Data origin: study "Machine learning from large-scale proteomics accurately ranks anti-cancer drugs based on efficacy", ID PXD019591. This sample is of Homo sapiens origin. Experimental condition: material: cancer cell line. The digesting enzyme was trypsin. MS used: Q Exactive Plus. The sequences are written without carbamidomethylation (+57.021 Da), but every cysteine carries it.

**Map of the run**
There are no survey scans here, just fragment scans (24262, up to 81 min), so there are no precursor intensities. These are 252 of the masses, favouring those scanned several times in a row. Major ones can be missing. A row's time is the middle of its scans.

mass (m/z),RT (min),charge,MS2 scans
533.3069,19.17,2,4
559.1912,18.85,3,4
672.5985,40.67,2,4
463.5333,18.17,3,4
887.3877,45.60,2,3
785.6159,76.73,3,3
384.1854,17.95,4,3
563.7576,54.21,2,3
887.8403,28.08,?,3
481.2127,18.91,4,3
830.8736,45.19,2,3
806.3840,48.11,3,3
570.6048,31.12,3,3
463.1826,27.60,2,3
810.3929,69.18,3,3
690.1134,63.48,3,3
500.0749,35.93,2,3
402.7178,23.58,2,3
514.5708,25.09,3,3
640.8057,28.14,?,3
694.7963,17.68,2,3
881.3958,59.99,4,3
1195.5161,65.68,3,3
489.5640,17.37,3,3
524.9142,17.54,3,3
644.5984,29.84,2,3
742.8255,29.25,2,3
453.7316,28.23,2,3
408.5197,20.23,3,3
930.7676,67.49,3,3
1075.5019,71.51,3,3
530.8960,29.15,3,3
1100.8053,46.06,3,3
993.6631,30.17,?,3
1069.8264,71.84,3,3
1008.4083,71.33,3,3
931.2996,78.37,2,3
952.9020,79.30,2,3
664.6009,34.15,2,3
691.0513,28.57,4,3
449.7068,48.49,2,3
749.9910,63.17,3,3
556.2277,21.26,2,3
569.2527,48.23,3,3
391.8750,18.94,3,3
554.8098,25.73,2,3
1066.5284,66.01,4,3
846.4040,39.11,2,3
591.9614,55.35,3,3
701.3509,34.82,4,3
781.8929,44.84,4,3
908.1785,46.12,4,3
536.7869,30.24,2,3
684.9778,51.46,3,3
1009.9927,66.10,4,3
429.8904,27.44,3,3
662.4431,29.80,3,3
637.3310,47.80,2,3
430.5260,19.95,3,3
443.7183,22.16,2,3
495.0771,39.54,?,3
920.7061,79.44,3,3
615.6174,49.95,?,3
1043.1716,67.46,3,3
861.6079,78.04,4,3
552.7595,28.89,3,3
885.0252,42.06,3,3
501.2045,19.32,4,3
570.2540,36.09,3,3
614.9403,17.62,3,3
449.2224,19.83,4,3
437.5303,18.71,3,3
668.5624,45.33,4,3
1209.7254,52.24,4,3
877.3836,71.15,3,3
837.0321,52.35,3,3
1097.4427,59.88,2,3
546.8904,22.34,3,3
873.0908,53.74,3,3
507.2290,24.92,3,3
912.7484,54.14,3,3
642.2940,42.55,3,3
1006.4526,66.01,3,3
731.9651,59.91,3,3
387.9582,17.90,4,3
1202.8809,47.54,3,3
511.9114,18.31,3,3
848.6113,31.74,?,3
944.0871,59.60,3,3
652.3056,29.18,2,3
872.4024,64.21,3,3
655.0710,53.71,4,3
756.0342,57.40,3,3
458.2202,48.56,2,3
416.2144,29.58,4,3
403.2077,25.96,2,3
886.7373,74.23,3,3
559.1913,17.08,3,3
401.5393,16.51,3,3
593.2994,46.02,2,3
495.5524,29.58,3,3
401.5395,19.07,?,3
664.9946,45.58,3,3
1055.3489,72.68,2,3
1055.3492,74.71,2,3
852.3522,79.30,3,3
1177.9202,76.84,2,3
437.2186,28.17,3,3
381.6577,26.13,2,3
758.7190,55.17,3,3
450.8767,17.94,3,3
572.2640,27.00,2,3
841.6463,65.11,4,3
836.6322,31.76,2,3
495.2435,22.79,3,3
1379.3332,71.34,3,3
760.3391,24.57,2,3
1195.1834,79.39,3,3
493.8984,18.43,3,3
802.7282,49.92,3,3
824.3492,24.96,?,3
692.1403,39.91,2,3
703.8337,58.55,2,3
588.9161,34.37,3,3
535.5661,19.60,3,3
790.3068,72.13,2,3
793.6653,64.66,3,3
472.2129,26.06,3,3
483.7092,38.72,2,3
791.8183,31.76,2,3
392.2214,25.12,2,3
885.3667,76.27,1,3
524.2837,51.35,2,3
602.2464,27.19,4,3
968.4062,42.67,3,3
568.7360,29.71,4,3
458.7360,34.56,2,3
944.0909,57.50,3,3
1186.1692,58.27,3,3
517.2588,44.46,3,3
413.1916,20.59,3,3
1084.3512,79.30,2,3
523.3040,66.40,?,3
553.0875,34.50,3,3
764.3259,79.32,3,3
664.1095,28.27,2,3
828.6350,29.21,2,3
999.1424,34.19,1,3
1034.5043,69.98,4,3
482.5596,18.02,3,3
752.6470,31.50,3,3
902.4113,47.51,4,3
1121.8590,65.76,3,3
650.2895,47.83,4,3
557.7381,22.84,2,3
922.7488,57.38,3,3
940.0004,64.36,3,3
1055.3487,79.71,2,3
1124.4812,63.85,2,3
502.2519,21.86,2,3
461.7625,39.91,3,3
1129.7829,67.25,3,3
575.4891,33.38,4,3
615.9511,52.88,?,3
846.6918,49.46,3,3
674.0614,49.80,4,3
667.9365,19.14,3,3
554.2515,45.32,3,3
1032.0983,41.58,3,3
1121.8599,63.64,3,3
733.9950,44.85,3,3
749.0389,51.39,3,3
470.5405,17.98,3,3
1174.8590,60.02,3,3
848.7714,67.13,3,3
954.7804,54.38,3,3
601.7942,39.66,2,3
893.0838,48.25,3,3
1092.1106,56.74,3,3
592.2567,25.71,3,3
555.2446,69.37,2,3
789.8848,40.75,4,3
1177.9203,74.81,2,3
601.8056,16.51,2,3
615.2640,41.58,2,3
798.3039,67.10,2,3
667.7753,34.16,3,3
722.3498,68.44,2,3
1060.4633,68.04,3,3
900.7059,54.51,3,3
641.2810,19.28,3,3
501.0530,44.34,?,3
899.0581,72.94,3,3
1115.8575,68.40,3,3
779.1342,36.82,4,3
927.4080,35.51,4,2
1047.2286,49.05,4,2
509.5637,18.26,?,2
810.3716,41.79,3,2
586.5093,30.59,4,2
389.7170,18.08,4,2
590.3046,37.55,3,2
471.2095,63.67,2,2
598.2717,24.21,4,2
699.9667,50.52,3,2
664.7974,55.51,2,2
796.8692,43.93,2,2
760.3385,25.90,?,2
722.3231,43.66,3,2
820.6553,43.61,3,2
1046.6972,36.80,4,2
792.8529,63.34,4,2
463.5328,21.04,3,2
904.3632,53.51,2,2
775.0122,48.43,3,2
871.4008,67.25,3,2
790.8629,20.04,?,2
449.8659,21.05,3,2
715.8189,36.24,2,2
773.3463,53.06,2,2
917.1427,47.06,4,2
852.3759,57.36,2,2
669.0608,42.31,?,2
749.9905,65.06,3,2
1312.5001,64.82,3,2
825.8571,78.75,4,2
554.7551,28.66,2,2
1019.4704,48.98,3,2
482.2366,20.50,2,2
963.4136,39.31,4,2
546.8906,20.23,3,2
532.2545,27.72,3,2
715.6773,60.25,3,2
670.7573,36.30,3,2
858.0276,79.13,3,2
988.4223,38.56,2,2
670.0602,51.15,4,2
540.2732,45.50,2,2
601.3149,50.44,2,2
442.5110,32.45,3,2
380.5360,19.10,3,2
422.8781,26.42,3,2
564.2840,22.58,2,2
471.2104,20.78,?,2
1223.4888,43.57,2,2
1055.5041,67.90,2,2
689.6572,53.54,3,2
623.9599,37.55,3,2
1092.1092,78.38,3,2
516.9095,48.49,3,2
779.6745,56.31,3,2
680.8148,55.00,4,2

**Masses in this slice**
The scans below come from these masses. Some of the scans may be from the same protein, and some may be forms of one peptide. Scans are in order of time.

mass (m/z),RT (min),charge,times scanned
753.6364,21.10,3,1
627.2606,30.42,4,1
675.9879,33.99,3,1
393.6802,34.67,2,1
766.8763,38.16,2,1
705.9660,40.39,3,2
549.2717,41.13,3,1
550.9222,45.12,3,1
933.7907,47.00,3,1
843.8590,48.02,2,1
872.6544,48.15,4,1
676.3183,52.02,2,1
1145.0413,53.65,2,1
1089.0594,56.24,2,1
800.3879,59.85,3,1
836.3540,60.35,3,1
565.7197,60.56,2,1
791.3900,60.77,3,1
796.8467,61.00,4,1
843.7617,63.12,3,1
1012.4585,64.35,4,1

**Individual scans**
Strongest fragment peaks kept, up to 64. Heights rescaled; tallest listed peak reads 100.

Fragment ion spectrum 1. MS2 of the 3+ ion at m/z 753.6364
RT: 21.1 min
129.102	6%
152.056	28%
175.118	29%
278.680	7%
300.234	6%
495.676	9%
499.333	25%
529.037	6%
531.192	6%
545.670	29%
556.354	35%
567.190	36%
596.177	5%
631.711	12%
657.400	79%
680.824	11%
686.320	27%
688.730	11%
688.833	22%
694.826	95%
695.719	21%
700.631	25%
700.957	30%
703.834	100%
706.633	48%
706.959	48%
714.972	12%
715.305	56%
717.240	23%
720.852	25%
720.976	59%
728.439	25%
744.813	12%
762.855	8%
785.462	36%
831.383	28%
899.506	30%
First choice: AS(+79.97)DDEHDEHDENGATGPVKR
Confidence: confident
Fragment annotation:
y1: 175.118
y4: 499.333
y5: 556.354
y5++: 278.680
y6: 657.400
y7: 728.439
y8: 785.462
y9: 899.506
y14++: 762.855
y15++: 831.383
b10-H3PO4++: 567.190
b11-H3PO4++: 631.711
b12-H3PO4++: 688.730
b13-H3PO4++: 717.240
precursor-H3PO4+++: 720.976

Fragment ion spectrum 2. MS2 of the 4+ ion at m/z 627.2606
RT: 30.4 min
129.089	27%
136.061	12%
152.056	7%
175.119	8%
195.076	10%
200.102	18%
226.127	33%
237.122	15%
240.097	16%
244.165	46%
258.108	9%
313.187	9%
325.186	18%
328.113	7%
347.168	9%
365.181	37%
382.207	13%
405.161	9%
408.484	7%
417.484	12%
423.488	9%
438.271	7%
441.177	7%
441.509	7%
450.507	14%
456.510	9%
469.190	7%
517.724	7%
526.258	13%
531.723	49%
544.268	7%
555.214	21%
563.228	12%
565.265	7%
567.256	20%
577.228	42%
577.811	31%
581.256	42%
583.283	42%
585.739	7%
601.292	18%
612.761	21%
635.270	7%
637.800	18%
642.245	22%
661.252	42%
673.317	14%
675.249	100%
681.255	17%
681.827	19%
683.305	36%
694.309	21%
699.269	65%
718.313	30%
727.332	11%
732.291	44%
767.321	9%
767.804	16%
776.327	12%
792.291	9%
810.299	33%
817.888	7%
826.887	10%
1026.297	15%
First choice: QESCS(+79.97)PHHPQVLAQQGSGSS(+79.97)PK
Confidence: fairly confident
Fragment annotation:
y2: 244.165
y5: 555.214
y6: 642.245
y7: 699.269
b2: 258.108
b10+++: 423.488
b11+++: 456.510
b13++: 776.327
y3-H3PO4: 313.187
y6-H3PO4: 544.268
y7-H3PO4: 601.292
y7-H2O: 681.255
y8-NH3: 810.299
y8-H3PO4++: 365.181
y8-H2O++: 405.161
y9-H2O++: 469.190
b2-H2O: 240.097
b3-NH3: 328.113
b8-NH3: 1026.297
b10-H3PO4++: 585.739
b11-H3PO4++: 635.270
b11-H2O++: 675.249
b12-NH3++: 732.291
b13-H3PO4++: 727.332
b13-H2O++: 767.321
b13-NH3++: 767.804
internal AQ: 200.102
internal PQV: 325.186
internal PQVL: 438.271

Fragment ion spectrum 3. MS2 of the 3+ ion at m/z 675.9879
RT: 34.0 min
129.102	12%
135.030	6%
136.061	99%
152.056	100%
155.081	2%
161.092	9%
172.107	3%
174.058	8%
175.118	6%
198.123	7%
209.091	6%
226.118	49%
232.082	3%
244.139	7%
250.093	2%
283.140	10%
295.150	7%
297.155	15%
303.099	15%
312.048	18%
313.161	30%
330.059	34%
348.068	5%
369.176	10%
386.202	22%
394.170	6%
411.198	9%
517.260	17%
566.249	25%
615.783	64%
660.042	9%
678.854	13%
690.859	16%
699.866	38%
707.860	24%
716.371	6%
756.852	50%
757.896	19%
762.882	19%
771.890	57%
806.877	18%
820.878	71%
First choice: RSS(+79.97)PSARPPDVPGQQPQAA
Confidence: leaning
Competing matches: RSSPS(+79.97)ARPPDVPGQQPQAA, doubtful
The peaks do not settle the modification site.
Fragment annotation, taking the likeliest candidate:
y2: 161.092
y4: 386.202
y14++: 716.371
b2: 244.139
b10++: 566.249
b11++: 615.783
b14++: 756.852
b15++: 820.878
y4-NH3: 369.176
b3-H3PO4: 313.161
b10-H3PO4++: 517.260
b14-H3PO4++: 707.860
b15-H3PO4++: 771.890
internal PG: 155.081
internal QP-CO: 198.123
internal QP: 226.118
internal PGQ: 283.140
internal PQA: 297.155
internal PGQQ: 411.198

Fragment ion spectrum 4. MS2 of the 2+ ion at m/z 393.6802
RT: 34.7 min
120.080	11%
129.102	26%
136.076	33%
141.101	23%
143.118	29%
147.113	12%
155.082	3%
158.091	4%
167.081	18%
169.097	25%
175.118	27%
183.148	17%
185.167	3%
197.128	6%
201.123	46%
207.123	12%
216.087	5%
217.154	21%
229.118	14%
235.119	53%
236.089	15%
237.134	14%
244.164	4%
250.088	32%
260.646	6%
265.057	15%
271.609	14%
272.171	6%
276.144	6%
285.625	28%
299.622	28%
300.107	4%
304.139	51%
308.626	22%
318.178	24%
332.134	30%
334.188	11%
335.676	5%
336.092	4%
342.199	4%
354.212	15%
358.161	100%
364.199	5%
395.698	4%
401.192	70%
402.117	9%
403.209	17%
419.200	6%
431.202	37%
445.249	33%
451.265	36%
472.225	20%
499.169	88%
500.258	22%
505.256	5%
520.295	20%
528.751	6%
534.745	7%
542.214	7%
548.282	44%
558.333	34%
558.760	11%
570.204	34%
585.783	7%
First choice: APS(+79.97)PHVV
Confidence: confident
Fragment annotation:
y2: 217.154
y3: 354.212
y4: 451.265
y6++: 358.161
b2: 169.097
b3: 336.092
b5: 570.204
y5-H3PO4++: 260.646
b5-H3PO4: 472.225
a2: 141.101
a5: 542.214
internal PHV: 334.188
internal S(+79.97)PH: 402.117
internal PS(+79.97)PH: 499.169

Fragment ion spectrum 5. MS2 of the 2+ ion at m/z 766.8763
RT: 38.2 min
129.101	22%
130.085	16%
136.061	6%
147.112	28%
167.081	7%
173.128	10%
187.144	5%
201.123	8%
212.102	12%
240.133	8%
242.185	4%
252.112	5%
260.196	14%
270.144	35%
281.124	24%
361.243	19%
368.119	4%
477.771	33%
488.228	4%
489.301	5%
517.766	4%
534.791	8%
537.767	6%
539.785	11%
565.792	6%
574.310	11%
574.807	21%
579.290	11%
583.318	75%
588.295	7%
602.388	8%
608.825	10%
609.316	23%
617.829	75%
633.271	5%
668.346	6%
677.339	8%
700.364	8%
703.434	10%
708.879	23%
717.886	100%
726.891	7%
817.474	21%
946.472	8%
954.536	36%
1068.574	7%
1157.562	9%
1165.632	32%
First choice: SLS(+79.97)PNHNTLQTLK
Confidence: confident
Fragment annotation:
y1: 147.112
y2: 260.196
y3: 361.243
y4: 489.301
y5: 602.388
y6: 703.434
y7: 817.474
y8: 954.536
y8++: 477.771
y9: 1068.574
y9++: 534.791
y10: 1165.632
y10++: 583.318
b2: 201.123
b3: 368.119
y1-H2O: 129.101
y1-NH3: 130.085
y2-H2O: 242.185
y10-H2O++: 574.310
y10-NH3++: 574.807
y11-H3PO4++: 617.829
b3-H3PO4: 270.144
b9-H3PO4: 946.472
b10-H3PO4++: 537.767
b11-H3PO4++: 588.295
a2: 173.128
precursor-H3PO4++: 717.886
internal PN: 212.102
internal PNHNTL: 677.339

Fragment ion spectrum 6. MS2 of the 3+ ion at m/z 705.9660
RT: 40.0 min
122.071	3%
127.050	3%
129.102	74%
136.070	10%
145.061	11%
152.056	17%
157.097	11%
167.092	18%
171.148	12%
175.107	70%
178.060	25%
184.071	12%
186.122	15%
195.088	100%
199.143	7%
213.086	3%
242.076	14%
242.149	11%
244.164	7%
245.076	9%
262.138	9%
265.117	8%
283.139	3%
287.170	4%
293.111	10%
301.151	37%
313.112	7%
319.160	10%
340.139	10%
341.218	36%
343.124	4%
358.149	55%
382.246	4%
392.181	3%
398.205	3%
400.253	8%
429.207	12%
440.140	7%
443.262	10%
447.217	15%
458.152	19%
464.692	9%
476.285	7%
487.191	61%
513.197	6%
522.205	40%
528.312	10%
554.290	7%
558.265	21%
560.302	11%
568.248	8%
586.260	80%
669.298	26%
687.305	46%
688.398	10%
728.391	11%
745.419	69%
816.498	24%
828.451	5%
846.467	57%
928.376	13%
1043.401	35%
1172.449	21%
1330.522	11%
First choice: GHYEVTGS(+79.97)DDETGKLQGSGV
Confidence: fairly confident
Fragment annotation:
y2: 175.107
y3: 262.138
y4: 319.160
y5: 447.217
y6: 560.302
y7: 688.398
y8: 745.419
y9: 846.467
b2: 195.088
b3: 358.149
b4: 487.191
b5: 586.260
b6: 687.305
y2-H2O: 157.097
y4-H2O: 301.151
y5-H2O: 429.207
y8-NH3: 728.391
y9-H2O: 828.451
b3-H2O: 340.139
b5-H2O: 568.248
b6-H2O: 669.298
b9-H3PO4: 928.376
b9-H3PO4++: 464.692
b10-H3PO4: 1043.401
b10-H3PO4++: 522.205
b11-H3PO4: 1172.449
b13-H3PO4: 1330.522
a2: 167.092
a5: 558.265
internal GS-H2O: 127.050
internal GS: 145.061
internal GK: 186.122
internal LQ: 242.149
internal DE: 245.076
internal YE-CO: 265.117
internal TGK: 287.170
internal YE: 293.111
internal YEV: 392.181
internal TGKL: 400.253

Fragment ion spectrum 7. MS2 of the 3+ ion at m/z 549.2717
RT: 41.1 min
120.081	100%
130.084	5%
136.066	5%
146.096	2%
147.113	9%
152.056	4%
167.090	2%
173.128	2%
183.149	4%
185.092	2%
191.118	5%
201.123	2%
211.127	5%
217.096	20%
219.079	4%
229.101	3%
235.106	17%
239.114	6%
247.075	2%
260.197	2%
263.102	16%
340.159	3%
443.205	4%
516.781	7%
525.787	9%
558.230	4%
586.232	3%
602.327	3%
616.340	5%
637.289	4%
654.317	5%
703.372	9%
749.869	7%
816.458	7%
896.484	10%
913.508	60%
First choice: FDMTTHPLTNNNIK
Confidence: confident
Fragment annotation:
y1: 147.113
y2: 260.197
y5: 602.327
y6: 703.372
y7: 816.458
y8: 913.508
y9++: 525.787
y13++: 749.869
b2: 263.102
y1-NH3: 130.084
y8-NH3: 896.484
y9-H2O++: 516.781
a2: 235.106
internal DM-CO: 219.079
internal TH: 239.114
internal DM: 247.075
internal TTH: 340.159
internal PLTNNN: 654.317
immonium F: 120.081

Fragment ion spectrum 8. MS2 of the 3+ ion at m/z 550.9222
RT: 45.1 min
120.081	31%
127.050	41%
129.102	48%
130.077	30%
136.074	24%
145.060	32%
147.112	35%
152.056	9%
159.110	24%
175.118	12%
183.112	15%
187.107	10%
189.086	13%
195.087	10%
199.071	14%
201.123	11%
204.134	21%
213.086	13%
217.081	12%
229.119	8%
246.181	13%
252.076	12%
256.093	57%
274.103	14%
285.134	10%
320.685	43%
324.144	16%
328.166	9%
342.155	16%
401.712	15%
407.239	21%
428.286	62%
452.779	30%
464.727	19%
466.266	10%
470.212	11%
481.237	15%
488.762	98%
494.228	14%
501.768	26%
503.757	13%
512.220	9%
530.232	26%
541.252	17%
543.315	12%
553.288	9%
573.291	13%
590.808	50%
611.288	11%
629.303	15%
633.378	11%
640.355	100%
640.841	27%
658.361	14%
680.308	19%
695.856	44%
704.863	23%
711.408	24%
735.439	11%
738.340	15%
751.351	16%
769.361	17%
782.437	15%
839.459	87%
First choice: GSEVGFHGAAPDIS(+79.97)VK
Confidence: confident
Fragment annotation:
y1: 147.112
y2: 246.181
y6: 738.340
y11++: 611.288
b2: 145.060
b3: 274.103
y1-H2O: 129.102
y4-H3PO4: 428.286
y5-H3PO4: 543.315
y6-H3PO4++: 320.685
y7-H3PO4: 711.408
y8-H3PO4: 782.437
y9-H3PO4: 839.459
y10-H3PO4++: 488.762
y12-H3PO4++: 590.808
y14-H3PO4++: 704.863
b2-H2O: 127.050
b3-H2O: 256.093
internal SE-CO: 189.086
internal HG: 195.087
internal SE-H2O: 199.071
internal EV-CO: 201.123
internal PD: 213.086
internal SE: 217.081
internal EV: 229.119
internal FH: 285.134
internal GFH: 342.155
immonium F: 120.081

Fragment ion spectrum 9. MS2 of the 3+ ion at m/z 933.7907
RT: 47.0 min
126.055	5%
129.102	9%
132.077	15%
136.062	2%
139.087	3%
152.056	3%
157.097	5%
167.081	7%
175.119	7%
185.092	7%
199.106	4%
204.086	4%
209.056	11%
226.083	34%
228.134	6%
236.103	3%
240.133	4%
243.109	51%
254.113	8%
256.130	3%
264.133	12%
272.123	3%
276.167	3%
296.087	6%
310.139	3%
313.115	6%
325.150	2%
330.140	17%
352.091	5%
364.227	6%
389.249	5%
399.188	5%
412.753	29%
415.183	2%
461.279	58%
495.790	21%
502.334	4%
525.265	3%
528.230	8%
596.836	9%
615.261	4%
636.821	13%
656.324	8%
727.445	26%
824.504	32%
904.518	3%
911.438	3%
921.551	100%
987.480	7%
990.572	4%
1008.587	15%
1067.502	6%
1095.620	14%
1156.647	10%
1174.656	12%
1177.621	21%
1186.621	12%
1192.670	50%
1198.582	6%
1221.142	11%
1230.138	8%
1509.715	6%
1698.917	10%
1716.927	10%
First choice: NQSPTEAEKPASSS(+79.97)LPSSPPPQLLTR
Confidence: tentative
Competing matches: NQSPTEAEKPASS(+79.97)SLPSSPPPQLLTR, doubtful; NQSPTEAEKPAS(+79.97)SSLPSSPPPQLLTR, doubtful
The peaks do not settle the modification site.
Fragment annotation, taking the likeliest candidate:
y1: 175.119
y2: 276.167
y3: 389.249
y4: 502.334
y6: 727.445
y6++: 364.227
y7: 824.504
y7++: 412.753
y8: 921.551
y8++: 461.279
y9: 1008.587
y10: 1095.620
y11: 1192.670
y11++: 596.836
b2: 243.109
b3: 330.140
y8-NH3: 904.518
y9-H2O: 990.572
y9-H2O++: 495.790
y11-H2O: 1174.656
y17-H3PO4: 1716.927
y23-H3PO4++: 1186.621
y24-H3PO4++: 1230.138
b2-NH3: 226.083
b3-NH3: 313.115
b15-H3PO4: 1509.715
internal SP-CO: 157.097
internal SP-H2O: 167.081
internal SP: 185.092
internal PT: 199.106
internal PSS-H2O: 254.113
internal PAS: 256.130
internal PSS: 272.123
internal PTEA: 399.188
internal SPTE: 415.183
internal PTEAE: 528.230
internal PTEAEK: 656.324

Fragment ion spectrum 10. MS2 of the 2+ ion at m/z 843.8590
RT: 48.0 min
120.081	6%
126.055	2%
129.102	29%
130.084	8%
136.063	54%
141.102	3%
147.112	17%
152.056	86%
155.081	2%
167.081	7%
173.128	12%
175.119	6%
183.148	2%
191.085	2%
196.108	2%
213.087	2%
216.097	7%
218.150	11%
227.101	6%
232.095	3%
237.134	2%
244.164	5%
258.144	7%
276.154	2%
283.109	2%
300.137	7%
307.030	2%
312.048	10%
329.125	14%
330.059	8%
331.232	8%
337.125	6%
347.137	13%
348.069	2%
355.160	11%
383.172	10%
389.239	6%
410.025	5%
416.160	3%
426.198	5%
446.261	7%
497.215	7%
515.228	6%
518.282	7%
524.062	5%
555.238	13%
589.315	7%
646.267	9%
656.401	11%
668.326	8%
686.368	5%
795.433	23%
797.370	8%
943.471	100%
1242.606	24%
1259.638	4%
First choice: MSQMS(+79.97)VPEQAELEK
Confidence: confident
Fragment annotation:
y1: 147.112
y2: 276.154
y3: 389.239
y4: 518.282
y5: 589.315
y8: 943.471
b3: 347.137
y1-H2O: 129.102
y1-NH3: 130.084
y2-H2O: 258.144
y11-H3PO4: 1242.606
b3-H2O: 329.125
b6-H3PO4: 646.267
a2: 191.085
internal PEQ: 355.160
internal PEQA: 426.198
internal PEQAE: 555.238
internal PEQAEL: 668.326

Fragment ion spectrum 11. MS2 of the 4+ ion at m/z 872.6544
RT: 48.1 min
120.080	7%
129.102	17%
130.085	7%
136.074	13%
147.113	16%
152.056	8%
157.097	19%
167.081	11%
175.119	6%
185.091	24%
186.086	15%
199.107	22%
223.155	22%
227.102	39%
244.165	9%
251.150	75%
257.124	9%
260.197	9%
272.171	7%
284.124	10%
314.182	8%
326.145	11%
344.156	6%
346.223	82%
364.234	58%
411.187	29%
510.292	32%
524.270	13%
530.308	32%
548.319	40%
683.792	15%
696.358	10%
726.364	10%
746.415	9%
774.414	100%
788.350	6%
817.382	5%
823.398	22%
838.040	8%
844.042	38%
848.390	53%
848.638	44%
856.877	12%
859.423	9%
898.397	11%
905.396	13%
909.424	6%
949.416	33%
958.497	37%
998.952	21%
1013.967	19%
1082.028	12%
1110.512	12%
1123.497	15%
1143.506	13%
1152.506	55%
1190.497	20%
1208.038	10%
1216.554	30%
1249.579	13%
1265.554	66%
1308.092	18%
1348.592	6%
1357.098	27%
First choice: HLLPSPEPSPEGSYVGQHSQGLGGHY(+79.97)ADSYLK
Confidence: leaning
Competing matches: HLLPSPEPSPEGSYVGQHS(+79.97)QGLGGHYADSYLK, doubtful
The peaks do not settle the modification site.
Fragment annotation, taking the likeliest candidate:
y1: 147.113
y2: 260.197
y4: 510.292
y6: 696.358
y10: 1190.497
y14++: 788.350
y15++: 856.877
y17++: 949.416
y18++: 998.952
y21++: 1152.506
y23++: 1265.554
y23+++: 844.042
y25+++: 905.396
b2: 251.150
b3: 364.234
b5: 548.319
b7: 774.414
b9: 958.497
y1-H2O: 129.102
y1-NH3: 130.085
y21-H2O++: 1143.506
y25-H2O++: 1348.592
b3-H2O: 346.223
b5-H2O: 530.308
b6-H2O++: 314.182
a2: 223.155
a7: 746.415
internal VG: 157.097
internal PS-H2O: 167.081
internal PS: 185.091
internal GQ: 186.086
internal PE-CO: 199.107
internal PE: 227.102
internal PEG: 284.124
internal PSPE: 411.187
immonium Y: 136.074

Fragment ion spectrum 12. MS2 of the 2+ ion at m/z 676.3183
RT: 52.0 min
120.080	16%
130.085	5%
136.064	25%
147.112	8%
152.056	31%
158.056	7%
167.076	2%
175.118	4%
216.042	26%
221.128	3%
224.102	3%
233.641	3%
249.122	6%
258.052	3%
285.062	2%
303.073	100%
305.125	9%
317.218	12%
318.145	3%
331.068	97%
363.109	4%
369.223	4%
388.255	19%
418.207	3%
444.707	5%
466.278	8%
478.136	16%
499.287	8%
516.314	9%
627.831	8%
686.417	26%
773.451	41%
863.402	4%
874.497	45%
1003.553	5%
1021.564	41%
First choice: SY(+79.97)FTSGLQAGLK
Confidence: confident
Fragment annotation:
y1: 147.112
y3: 317.218
y4: 388.255
y5: 516.314
y7: 686.417
y8: 773.451
y9: 874.497
y10: 1021.564
b2: 331.068
b3: 478.136
y1-NH3: 130.085
y5-NH3: 499.287
y10-H2O: 1003.553
a2: 303.073
internal FT-CO: 221.128
internal FT: 249.122
immonium F: 120.080
immonium Y(ph): 216.042

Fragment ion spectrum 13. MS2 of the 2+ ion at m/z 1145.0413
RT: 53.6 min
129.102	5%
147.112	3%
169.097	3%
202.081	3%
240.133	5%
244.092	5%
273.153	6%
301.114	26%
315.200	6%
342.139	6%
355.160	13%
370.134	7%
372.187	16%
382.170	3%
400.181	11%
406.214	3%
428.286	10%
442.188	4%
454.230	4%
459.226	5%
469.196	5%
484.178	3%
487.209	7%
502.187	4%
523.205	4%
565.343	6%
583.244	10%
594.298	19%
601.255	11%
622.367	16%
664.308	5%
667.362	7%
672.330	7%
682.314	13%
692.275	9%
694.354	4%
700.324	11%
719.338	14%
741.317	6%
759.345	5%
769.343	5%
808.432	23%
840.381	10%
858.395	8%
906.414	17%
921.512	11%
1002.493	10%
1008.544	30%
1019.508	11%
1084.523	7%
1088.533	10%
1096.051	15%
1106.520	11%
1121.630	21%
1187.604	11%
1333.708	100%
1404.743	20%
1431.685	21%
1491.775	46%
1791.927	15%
First choice: GGADVSGGVSAPDISLGEGHLS(+79.97)VK
Confidence: confident
Fragment annotation:
y1: 147.112
y8: 906.414
y10: 1106.520
y13: 1431.685
b4: 301.114
b5: 400.181
b6: 487.209
b8: 601.255
b9: 700.324
b11: 858.395
y1-H2O: 129.102
y3-H3PO4: 315.200
y4-H3PO4: 428.286
y5-H3PO4: 565.343
y6-H3PO4: 622.367
y8-H3PO4: 808.432
y9-H3PO4: 921.512
y10-H3PO4: 1008.544
y11-H3PO4: 1121.630
y13-H3PO4: 1333.708
y13-H3PO4++: 667.362
y14-H3PO4: 1404.743
y15-H3PO4: 1491.775
y19-H3PO4: 1791.927
b5-H2O: 382.170
b6-H2O: 469.196
b8-H2O: 583.244
b9-H2O: 682.314
b10-H2O: 769.343
b11-H2O: 840.381
a5: 372.187
a9: 672.330
precursor-H3PO4++: 1096.051
internal AP: 169.097
internal SGG: 202.081
internal GAD: 244.092

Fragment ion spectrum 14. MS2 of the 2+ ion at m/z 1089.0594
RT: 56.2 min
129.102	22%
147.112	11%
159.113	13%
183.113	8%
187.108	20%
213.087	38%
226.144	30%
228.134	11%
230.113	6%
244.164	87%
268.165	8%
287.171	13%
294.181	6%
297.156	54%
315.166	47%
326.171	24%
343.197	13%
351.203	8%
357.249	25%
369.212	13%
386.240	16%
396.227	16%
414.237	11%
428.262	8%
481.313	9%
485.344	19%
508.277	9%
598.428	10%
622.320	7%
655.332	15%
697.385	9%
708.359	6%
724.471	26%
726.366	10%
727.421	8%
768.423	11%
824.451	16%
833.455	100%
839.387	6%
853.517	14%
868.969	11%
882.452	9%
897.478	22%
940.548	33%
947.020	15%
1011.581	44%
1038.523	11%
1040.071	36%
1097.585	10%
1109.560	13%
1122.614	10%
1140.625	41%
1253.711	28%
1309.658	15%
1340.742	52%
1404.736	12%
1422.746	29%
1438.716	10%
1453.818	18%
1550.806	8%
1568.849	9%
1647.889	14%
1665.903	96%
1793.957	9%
First choice: VSVGAPDLSLEASEGS(+79.97)IKLPK
Confidence: confident
Fragment annotation:
y1: 147.112
y2: 244.164
y3: 357.249
y4: 485.344
y5: 598.428
y9: 1038.523
y10: 1109.560
y13: 1438.716
y16++: 882.452
b2: 187.108
b4: 343.197
b5: 414.237
y1-H2O: 129.102
y7-H3PO4: 724.471
y8-H3PO4: 853.517
y9-H3PO4: 940.548
y10-H3PO4: 1011.581
y11-H3PO4: 1140.625
y12-H3PO4: 1253.711
y13-H3PO4: 1340.742
y14-H3PO4: 1453.818
y14-H3PO4++: 727.421
y15-H3PO4: 1568.849
y16-H3PO4: 1665.903
y16-H3PO4++: 833.455
y17-H3PO4++: 868.969
y18-H3PO4: 1793.957
y18-H3PO4++: 897.478
y19-H3PO4++: 947.020
b3-H2O: 268.165
b5-H2O: 396.227
a2: 159.113
a5: 386.240
precursor-H3PO4++: 1040.071
internal PD: 213.087
internal VGA: 228.134
internal SVGA: 315.166
internal PDL: 326.171
internal PDLSLE: 655.332

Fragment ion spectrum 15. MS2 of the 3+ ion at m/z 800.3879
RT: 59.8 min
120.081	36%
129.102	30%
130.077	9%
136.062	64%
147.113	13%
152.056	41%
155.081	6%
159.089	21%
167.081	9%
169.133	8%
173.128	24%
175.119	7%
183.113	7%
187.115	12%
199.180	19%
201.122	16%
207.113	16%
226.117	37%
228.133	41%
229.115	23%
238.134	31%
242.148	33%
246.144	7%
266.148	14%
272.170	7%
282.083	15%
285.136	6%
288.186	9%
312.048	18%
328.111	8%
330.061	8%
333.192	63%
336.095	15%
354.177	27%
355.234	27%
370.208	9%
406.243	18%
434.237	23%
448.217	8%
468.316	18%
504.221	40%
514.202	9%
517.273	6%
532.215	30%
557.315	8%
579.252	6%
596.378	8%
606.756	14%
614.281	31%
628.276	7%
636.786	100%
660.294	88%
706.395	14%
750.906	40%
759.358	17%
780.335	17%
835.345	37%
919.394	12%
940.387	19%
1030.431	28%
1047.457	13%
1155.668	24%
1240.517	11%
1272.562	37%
First choice: VILQLQPAS(+79.97)PPQQCVPDDWK
Confidence: fairly confident
Fragment annotation:
y1: 147.113
y2: 333.192
y3: 448.217
y5: 660.294
y6: 759.358
y7: 919.394
y8: 1047.457
y10: 1272.562
y10++: 636.786
y1-H2O: 129.102
y8-NH3: 1030.431
y9-H2O++: 579.252
y10-NH3++: 628.276
internal PDD: 328.111
internal PAS(+79.97): 336.095
internal PQQ: 354.177
internal ILQ: 355.234
internal QLQ: 370.208
internal ILQL: 468.316
immonium W: 159.089

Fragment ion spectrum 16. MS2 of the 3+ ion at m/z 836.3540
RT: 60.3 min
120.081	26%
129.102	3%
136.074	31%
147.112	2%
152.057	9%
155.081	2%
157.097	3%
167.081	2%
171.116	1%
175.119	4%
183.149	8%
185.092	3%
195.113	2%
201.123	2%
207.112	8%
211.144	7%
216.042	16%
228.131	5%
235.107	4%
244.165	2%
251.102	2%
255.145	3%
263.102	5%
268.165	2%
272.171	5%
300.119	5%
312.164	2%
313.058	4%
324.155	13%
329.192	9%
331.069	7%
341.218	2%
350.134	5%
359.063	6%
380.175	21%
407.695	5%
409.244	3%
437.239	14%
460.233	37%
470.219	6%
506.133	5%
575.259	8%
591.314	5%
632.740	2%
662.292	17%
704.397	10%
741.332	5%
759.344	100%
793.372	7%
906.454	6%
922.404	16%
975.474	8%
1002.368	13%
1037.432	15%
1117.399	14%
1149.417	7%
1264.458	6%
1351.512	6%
First choice: LPPEPGLSDSYSFDY(+79.97)PSDMGPR
Confidence: leaning
Competing matches: LPPEPGLSDSYS(+79.97)FDYPSDMGPR, doubtful
The peaks do not settle the modification site.
Fragment annotation, taking the likeliest candidate:
y1: 175.119
y2: 272.171
y3: 329.192
y4: 460.233
y5: 575.259
y6: 662.292
y7: 759.344
y7++: 380.175
y8: 1002.368
y9: 1117.399
y10: 1264.458
y10++: 632.740
y11: 1351.512
b2: 211.144
b4: 437.239
b6: 591.314
b7: 704.397
b9: 906.454
y2-NH3: 255.145
y3-NH3: 312.164
y7-H2O: 741.332
b10-H2O: 975.474
a2: 183.149
a4: 409.244
internal PG: 155.081
internal PS-CO: 157.097
internal PS-H2O: 167.081
internal PS: 185.092
internal PP: 195.113
internal LS: 201.123
internal SF-CO: 207.112
internal SF: 235.107
internal SY: 251.102
internal FD: 263.102
internal PGL: 268.165
internal PSD: 300.119
internal PPE: 324.155
internal DY(+79.97)-CO: 331.069
internal SFD: 350.134
internal DY(+79.97): 359.063
internal FDY(+79.97): 506.133
immonium F: 120.081
immonium Y: 136.074
immonium Y(ph): 216.042

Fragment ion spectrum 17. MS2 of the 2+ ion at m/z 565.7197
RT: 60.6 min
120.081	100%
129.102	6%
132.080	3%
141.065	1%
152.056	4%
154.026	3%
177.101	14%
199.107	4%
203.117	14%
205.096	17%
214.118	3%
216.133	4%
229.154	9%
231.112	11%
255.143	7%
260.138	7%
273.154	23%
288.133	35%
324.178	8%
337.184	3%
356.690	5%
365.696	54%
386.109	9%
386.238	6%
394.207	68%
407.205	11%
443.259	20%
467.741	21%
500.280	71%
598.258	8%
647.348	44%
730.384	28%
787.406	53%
First choice: FGT(+79.97)FGGLGS(+79.97)K
Confidence: confident
Fragment annotation:
y6: 598.258
b2: 205.096
b3: 386.109
y1-H2O: 129.102
y2-H3PO4: 216.133
y3-H3PO4: 273.154
y4-H3PO4: 386.238
y5-H3PO4: 443.259
y6-H3PO4: 500.280
y7-H3PO4: 647.348
y7-H3PO4++: 324.178
b3-H3PO4: 288.133
a2: 177.101
immonium F: 120.081

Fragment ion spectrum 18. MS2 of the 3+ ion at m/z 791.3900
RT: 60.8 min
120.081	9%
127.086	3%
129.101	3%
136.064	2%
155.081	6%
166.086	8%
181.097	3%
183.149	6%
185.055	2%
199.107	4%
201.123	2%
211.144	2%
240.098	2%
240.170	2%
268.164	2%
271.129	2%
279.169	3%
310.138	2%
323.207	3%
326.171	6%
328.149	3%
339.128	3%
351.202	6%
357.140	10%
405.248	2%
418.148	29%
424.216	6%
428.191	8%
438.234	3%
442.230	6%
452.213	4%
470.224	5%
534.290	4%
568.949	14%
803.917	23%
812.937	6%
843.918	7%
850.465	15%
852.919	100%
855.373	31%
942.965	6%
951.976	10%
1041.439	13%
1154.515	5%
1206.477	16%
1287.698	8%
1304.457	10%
First choice: DSGPLPTPPGVSLLGEPPKDY(+79.97)R
Confidence: fairly confident
Fragment annotation:
y2: 418.148
y6: 855.373
y6++: 428.191
y8: 1041.439
y9: 1154.515
y15++: 852.919
y17++: 951.976
b4: 357.140
b5: 470.224
y15-H2O++: 843.918
y17-H2O++: 942.965
b2-H2O: 185.055
b4-H2O: 339.128
b5-H2O: 452.213
a5: 442.230
internal GP-CO: 127.086
internal GP: 155.081
internal PT-H2O: 181.097
internal PL-CO: 183.149
internal PT: 199.107
internal SL: 201.123
internal PL: 211.144
internal GPL: 268.164
internal PPK: 323.207
internal PPGV: 351.202
internal PPKD: 438.234

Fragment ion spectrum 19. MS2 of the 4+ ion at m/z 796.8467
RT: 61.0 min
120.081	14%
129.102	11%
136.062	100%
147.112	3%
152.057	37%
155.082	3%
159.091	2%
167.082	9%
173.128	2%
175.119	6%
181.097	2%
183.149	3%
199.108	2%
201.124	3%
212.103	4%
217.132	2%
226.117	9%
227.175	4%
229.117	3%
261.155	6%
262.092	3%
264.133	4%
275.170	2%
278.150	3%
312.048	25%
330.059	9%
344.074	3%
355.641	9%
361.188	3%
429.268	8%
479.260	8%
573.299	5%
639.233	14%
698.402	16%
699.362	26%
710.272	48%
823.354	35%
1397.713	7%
First choice: HEDEQALLDQNSQT(+79.97)PPPS(+79.97)PFSVQAFNK
Confidence: doubtful
Competing matches: HEDEQALLDQNS(+79.97)QTPPPS(+79.97)PFSVQAFNK, doubtful; HEDEQALLDQNSQT(+79.97)PPPSPFS(+79.97)VQAFNK, doubtful; HEDEQALLDQNS(+79.97)QTPPPSPFS(+79.97)VQAFNK, doubtful
The peaks do not settle the modification site.
Fragment annotation, taking the likeliest candidate:
y1: 147.112
y2: 261.155
y4: 479.260
b5: 639.233
b6: 710.272
b6++: 355.641
b7: 823.354
y1-H2O: 129.102
y13-H3PO4: 1397.713
y13-H3PO4++: 699.362
immonium F: 120.081

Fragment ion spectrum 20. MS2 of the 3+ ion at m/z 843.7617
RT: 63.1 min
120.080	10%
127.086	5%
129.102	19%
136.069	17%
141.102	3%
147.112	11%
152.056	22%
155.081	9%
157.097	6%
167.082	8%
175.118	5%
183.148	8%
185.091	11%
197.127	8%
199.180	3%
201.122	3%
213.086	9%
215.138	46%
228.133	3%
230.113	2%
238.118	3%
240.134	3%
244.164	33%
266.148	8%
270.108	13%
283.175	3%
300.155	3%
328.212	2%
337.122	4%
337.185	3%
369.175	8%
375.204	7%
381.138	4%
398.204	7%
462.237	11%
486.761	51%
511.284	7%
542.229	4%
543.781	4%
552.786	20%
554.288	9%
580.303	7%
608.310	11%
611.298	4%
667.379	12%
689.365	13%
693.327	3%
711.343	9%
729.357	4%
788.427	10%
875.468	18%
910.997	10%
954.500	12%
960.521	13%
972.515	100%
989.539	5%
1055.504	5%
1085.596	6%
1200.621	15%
First choice: LEGPDVS(+79.97)LKGPGVDLPSVNLSMPK
Confidence: confident
Fragment annotation:
y1: 147.112
y2: 244.164
y3: 375.204
y4: 462.237
y6: 689.365
y7: 788.427
y8: 875.468
y9: 972.515
y9++: 486.761
y10: 1085.596
y11: 1200.621
b3: 300.155
b6: 611.298
y1-H2O: 129.102
y9-H2O: 954.500
y18-H3PO4++: 910.997
y19-H3PO4++: 960.521
a2: 215.138
internal GP-CO: 127.086
internal GP: 155.081
internal GV: 157.097
internal PS-H2O: 167.082
internal PS: 185.091
internal LS: 201.122
internal PD: 213.086
internal NL: 228.133
internal GPD: 270.108
internal KGP: 283.175
internal GPDV: 369.175
internal PSVN: 398.204
internal PSVNL: 511.284

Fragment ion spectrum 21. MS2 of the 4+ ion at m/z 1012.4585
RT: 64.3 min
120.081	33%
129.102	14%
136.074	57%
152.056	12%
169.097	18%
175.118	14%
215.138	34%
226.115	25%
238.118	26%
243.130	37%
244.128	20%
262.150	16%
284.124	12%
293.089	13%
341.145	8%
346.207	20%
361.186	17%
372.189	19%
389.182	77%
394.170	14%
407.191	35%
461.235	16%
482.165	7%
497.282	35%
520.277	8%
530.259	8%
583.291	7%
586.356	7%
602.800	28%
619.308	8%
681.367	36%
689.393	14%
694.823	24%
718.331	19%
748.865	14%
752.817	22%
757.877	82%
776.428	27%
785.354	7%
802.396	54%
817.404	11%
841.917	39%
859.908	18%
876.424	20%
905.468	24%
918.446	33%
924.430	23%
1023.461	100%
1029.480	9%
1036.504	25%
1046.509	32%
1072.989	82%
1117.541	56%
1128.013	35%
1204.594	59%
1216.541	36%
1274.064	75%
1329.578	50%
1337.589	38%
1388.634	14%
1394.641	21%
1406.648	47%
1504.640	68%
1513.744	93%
First choice: ELFASALSNDLLQNCQVS(+79.97)EEDGRGEPAMESSQIVSR
Confidence: fairly confident
Fragment annotation:
y1: 175.118
y2: 262.150
y6: 689.393
y7: 776.428
y8: 905.468
y9: 1036.504
y11: 1204.594
y11++: 602.800
y15++: 802.396
y16++: 859.908
y17++: 924.430
b2: 243.130
b4: 461.235
b6: 619.308
y19-H3PO4++: 1023.461
y20-H3PO4++: 1072.989
y23-H3PO4++: 1274.064
y25-H3PO4++: 1394.641
b3-H2O: 372.189
b5-H2O: 530.259
a2: 215.138
internal GEP: 284.124
immonium F: 120.081

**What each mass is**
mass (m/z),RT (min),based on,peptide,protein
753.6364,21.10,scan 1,AS(+79.97)DDEHDEHDENGATGPVKR,SSB
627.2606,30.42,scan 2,QESCS(+79.97)PHHPQVLAQQGSGSS(+79.97)PK,ZNF687
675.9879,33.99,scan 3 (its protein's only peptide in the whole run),RSS(+79.97)PSARPPDVPGQQPQAA (site uncertain),ZFP91 (rests on one peptide)
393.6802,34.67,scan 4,APS(+79.97)PHVV,MYCBP2
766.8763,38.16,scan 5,SLS(+79.97)PNHNTLQTLK,MYCBP2
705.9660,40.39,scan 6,GHYEVTGS(+79.97)DDETGKLQGSGV,AHNAK
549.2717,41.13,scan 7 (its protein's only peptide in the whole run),FDMTTHPLTNNNIK,GOLPH3 (rests on one peptide)
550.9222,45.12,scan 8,GSEVGFHGAAPDIS(+79.97)VK,AHNAK
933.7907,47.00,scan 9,NQSPTEAEKPASSS(+79.97)LPSSPPPQLLTR (site uncertain),NUP88
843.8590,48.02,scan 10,MSQMS(+79.97)VPEQAELEK,PCM1
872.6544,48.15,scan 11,HLLPSPEPSPEGSYVGQHSQGLGGHY(+79.97)ADSYLK (site uncertain),RAVER1
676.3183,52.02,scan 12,SY(+79.97)FTSGLQAGLK,RAVER1 (or a close relative)
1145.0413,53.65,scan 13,GGADVSGGVSAPDISLGEGHLS(+79.97)VK,AHNAK
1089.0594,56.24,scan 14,VSVGAPDLSLEASEGS(+79.97)IKLPK,AHNAK
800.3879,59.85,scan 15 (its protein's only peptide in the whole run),VILQLQPAS(+79.97)PPQQCVPDDWK,PHC2 (rests on one peptide)
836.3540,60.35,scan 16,LPPEPGLSDSYSFDY(+79.97)PSDMGPR (site uncertain),RAVER1
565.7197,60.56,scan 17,FGT(+79.97)FGGLGS(+79.97)K,AHNAK
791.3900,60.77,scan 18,DSGPLPTPPGVSLLGEPPKDY(+79.97)R,RAVER1
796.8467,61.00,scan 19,HEDEQALLDQNSQT(+79.97)PPPS(+79.97)PFSVQAFNK (site uncertain),MYCBP2
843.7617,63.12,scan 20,LEGPDVS(+79.97)LKGPGVDLPSVNLSMPK,AHNAK
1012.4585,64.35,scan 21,ELFASALSNDLLQNCQVS(+79.97)EEDGRGEPAMESSQIVSR,PCM1

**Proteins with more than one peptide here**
- Scans 4, 5 and 19: 3 peptides of E3 ubiquitin-protein ligase MYCBP2 (MYCBP2, O75592). These scans cover residues 2670-2696, 2787-2799 and 2918-2924 of its 4678 residues.
- Scans 6, 8, 13, 14, 17 and 20: 6 peptides of Neuroblast differentiation-associated protein AHNAK (AHNAK, Q09666). These scans cover residues 5273-5296, 5385-5405, 5529-5544, 5568-5591, 5822-5831 and 5834-5853 of its 5890 residues.
- Scans 10 and 21: 2 peptides of Pericentriolar material 1 protein (PCM1, Q15154). These scans cover residues 89-102 and 173-208 of its 2024 residues.
- Scans 11, 12, 16 and 18: 4 peptides of Isoform 2 of Ribonucleoprotein PTB-binding 1 (RAVER1, Q8IY67-2). These scans cover residues 482-503, 574-595, 646-657 and 703-734 of its 739 residues. 1 of the peptides could also come from a close relative.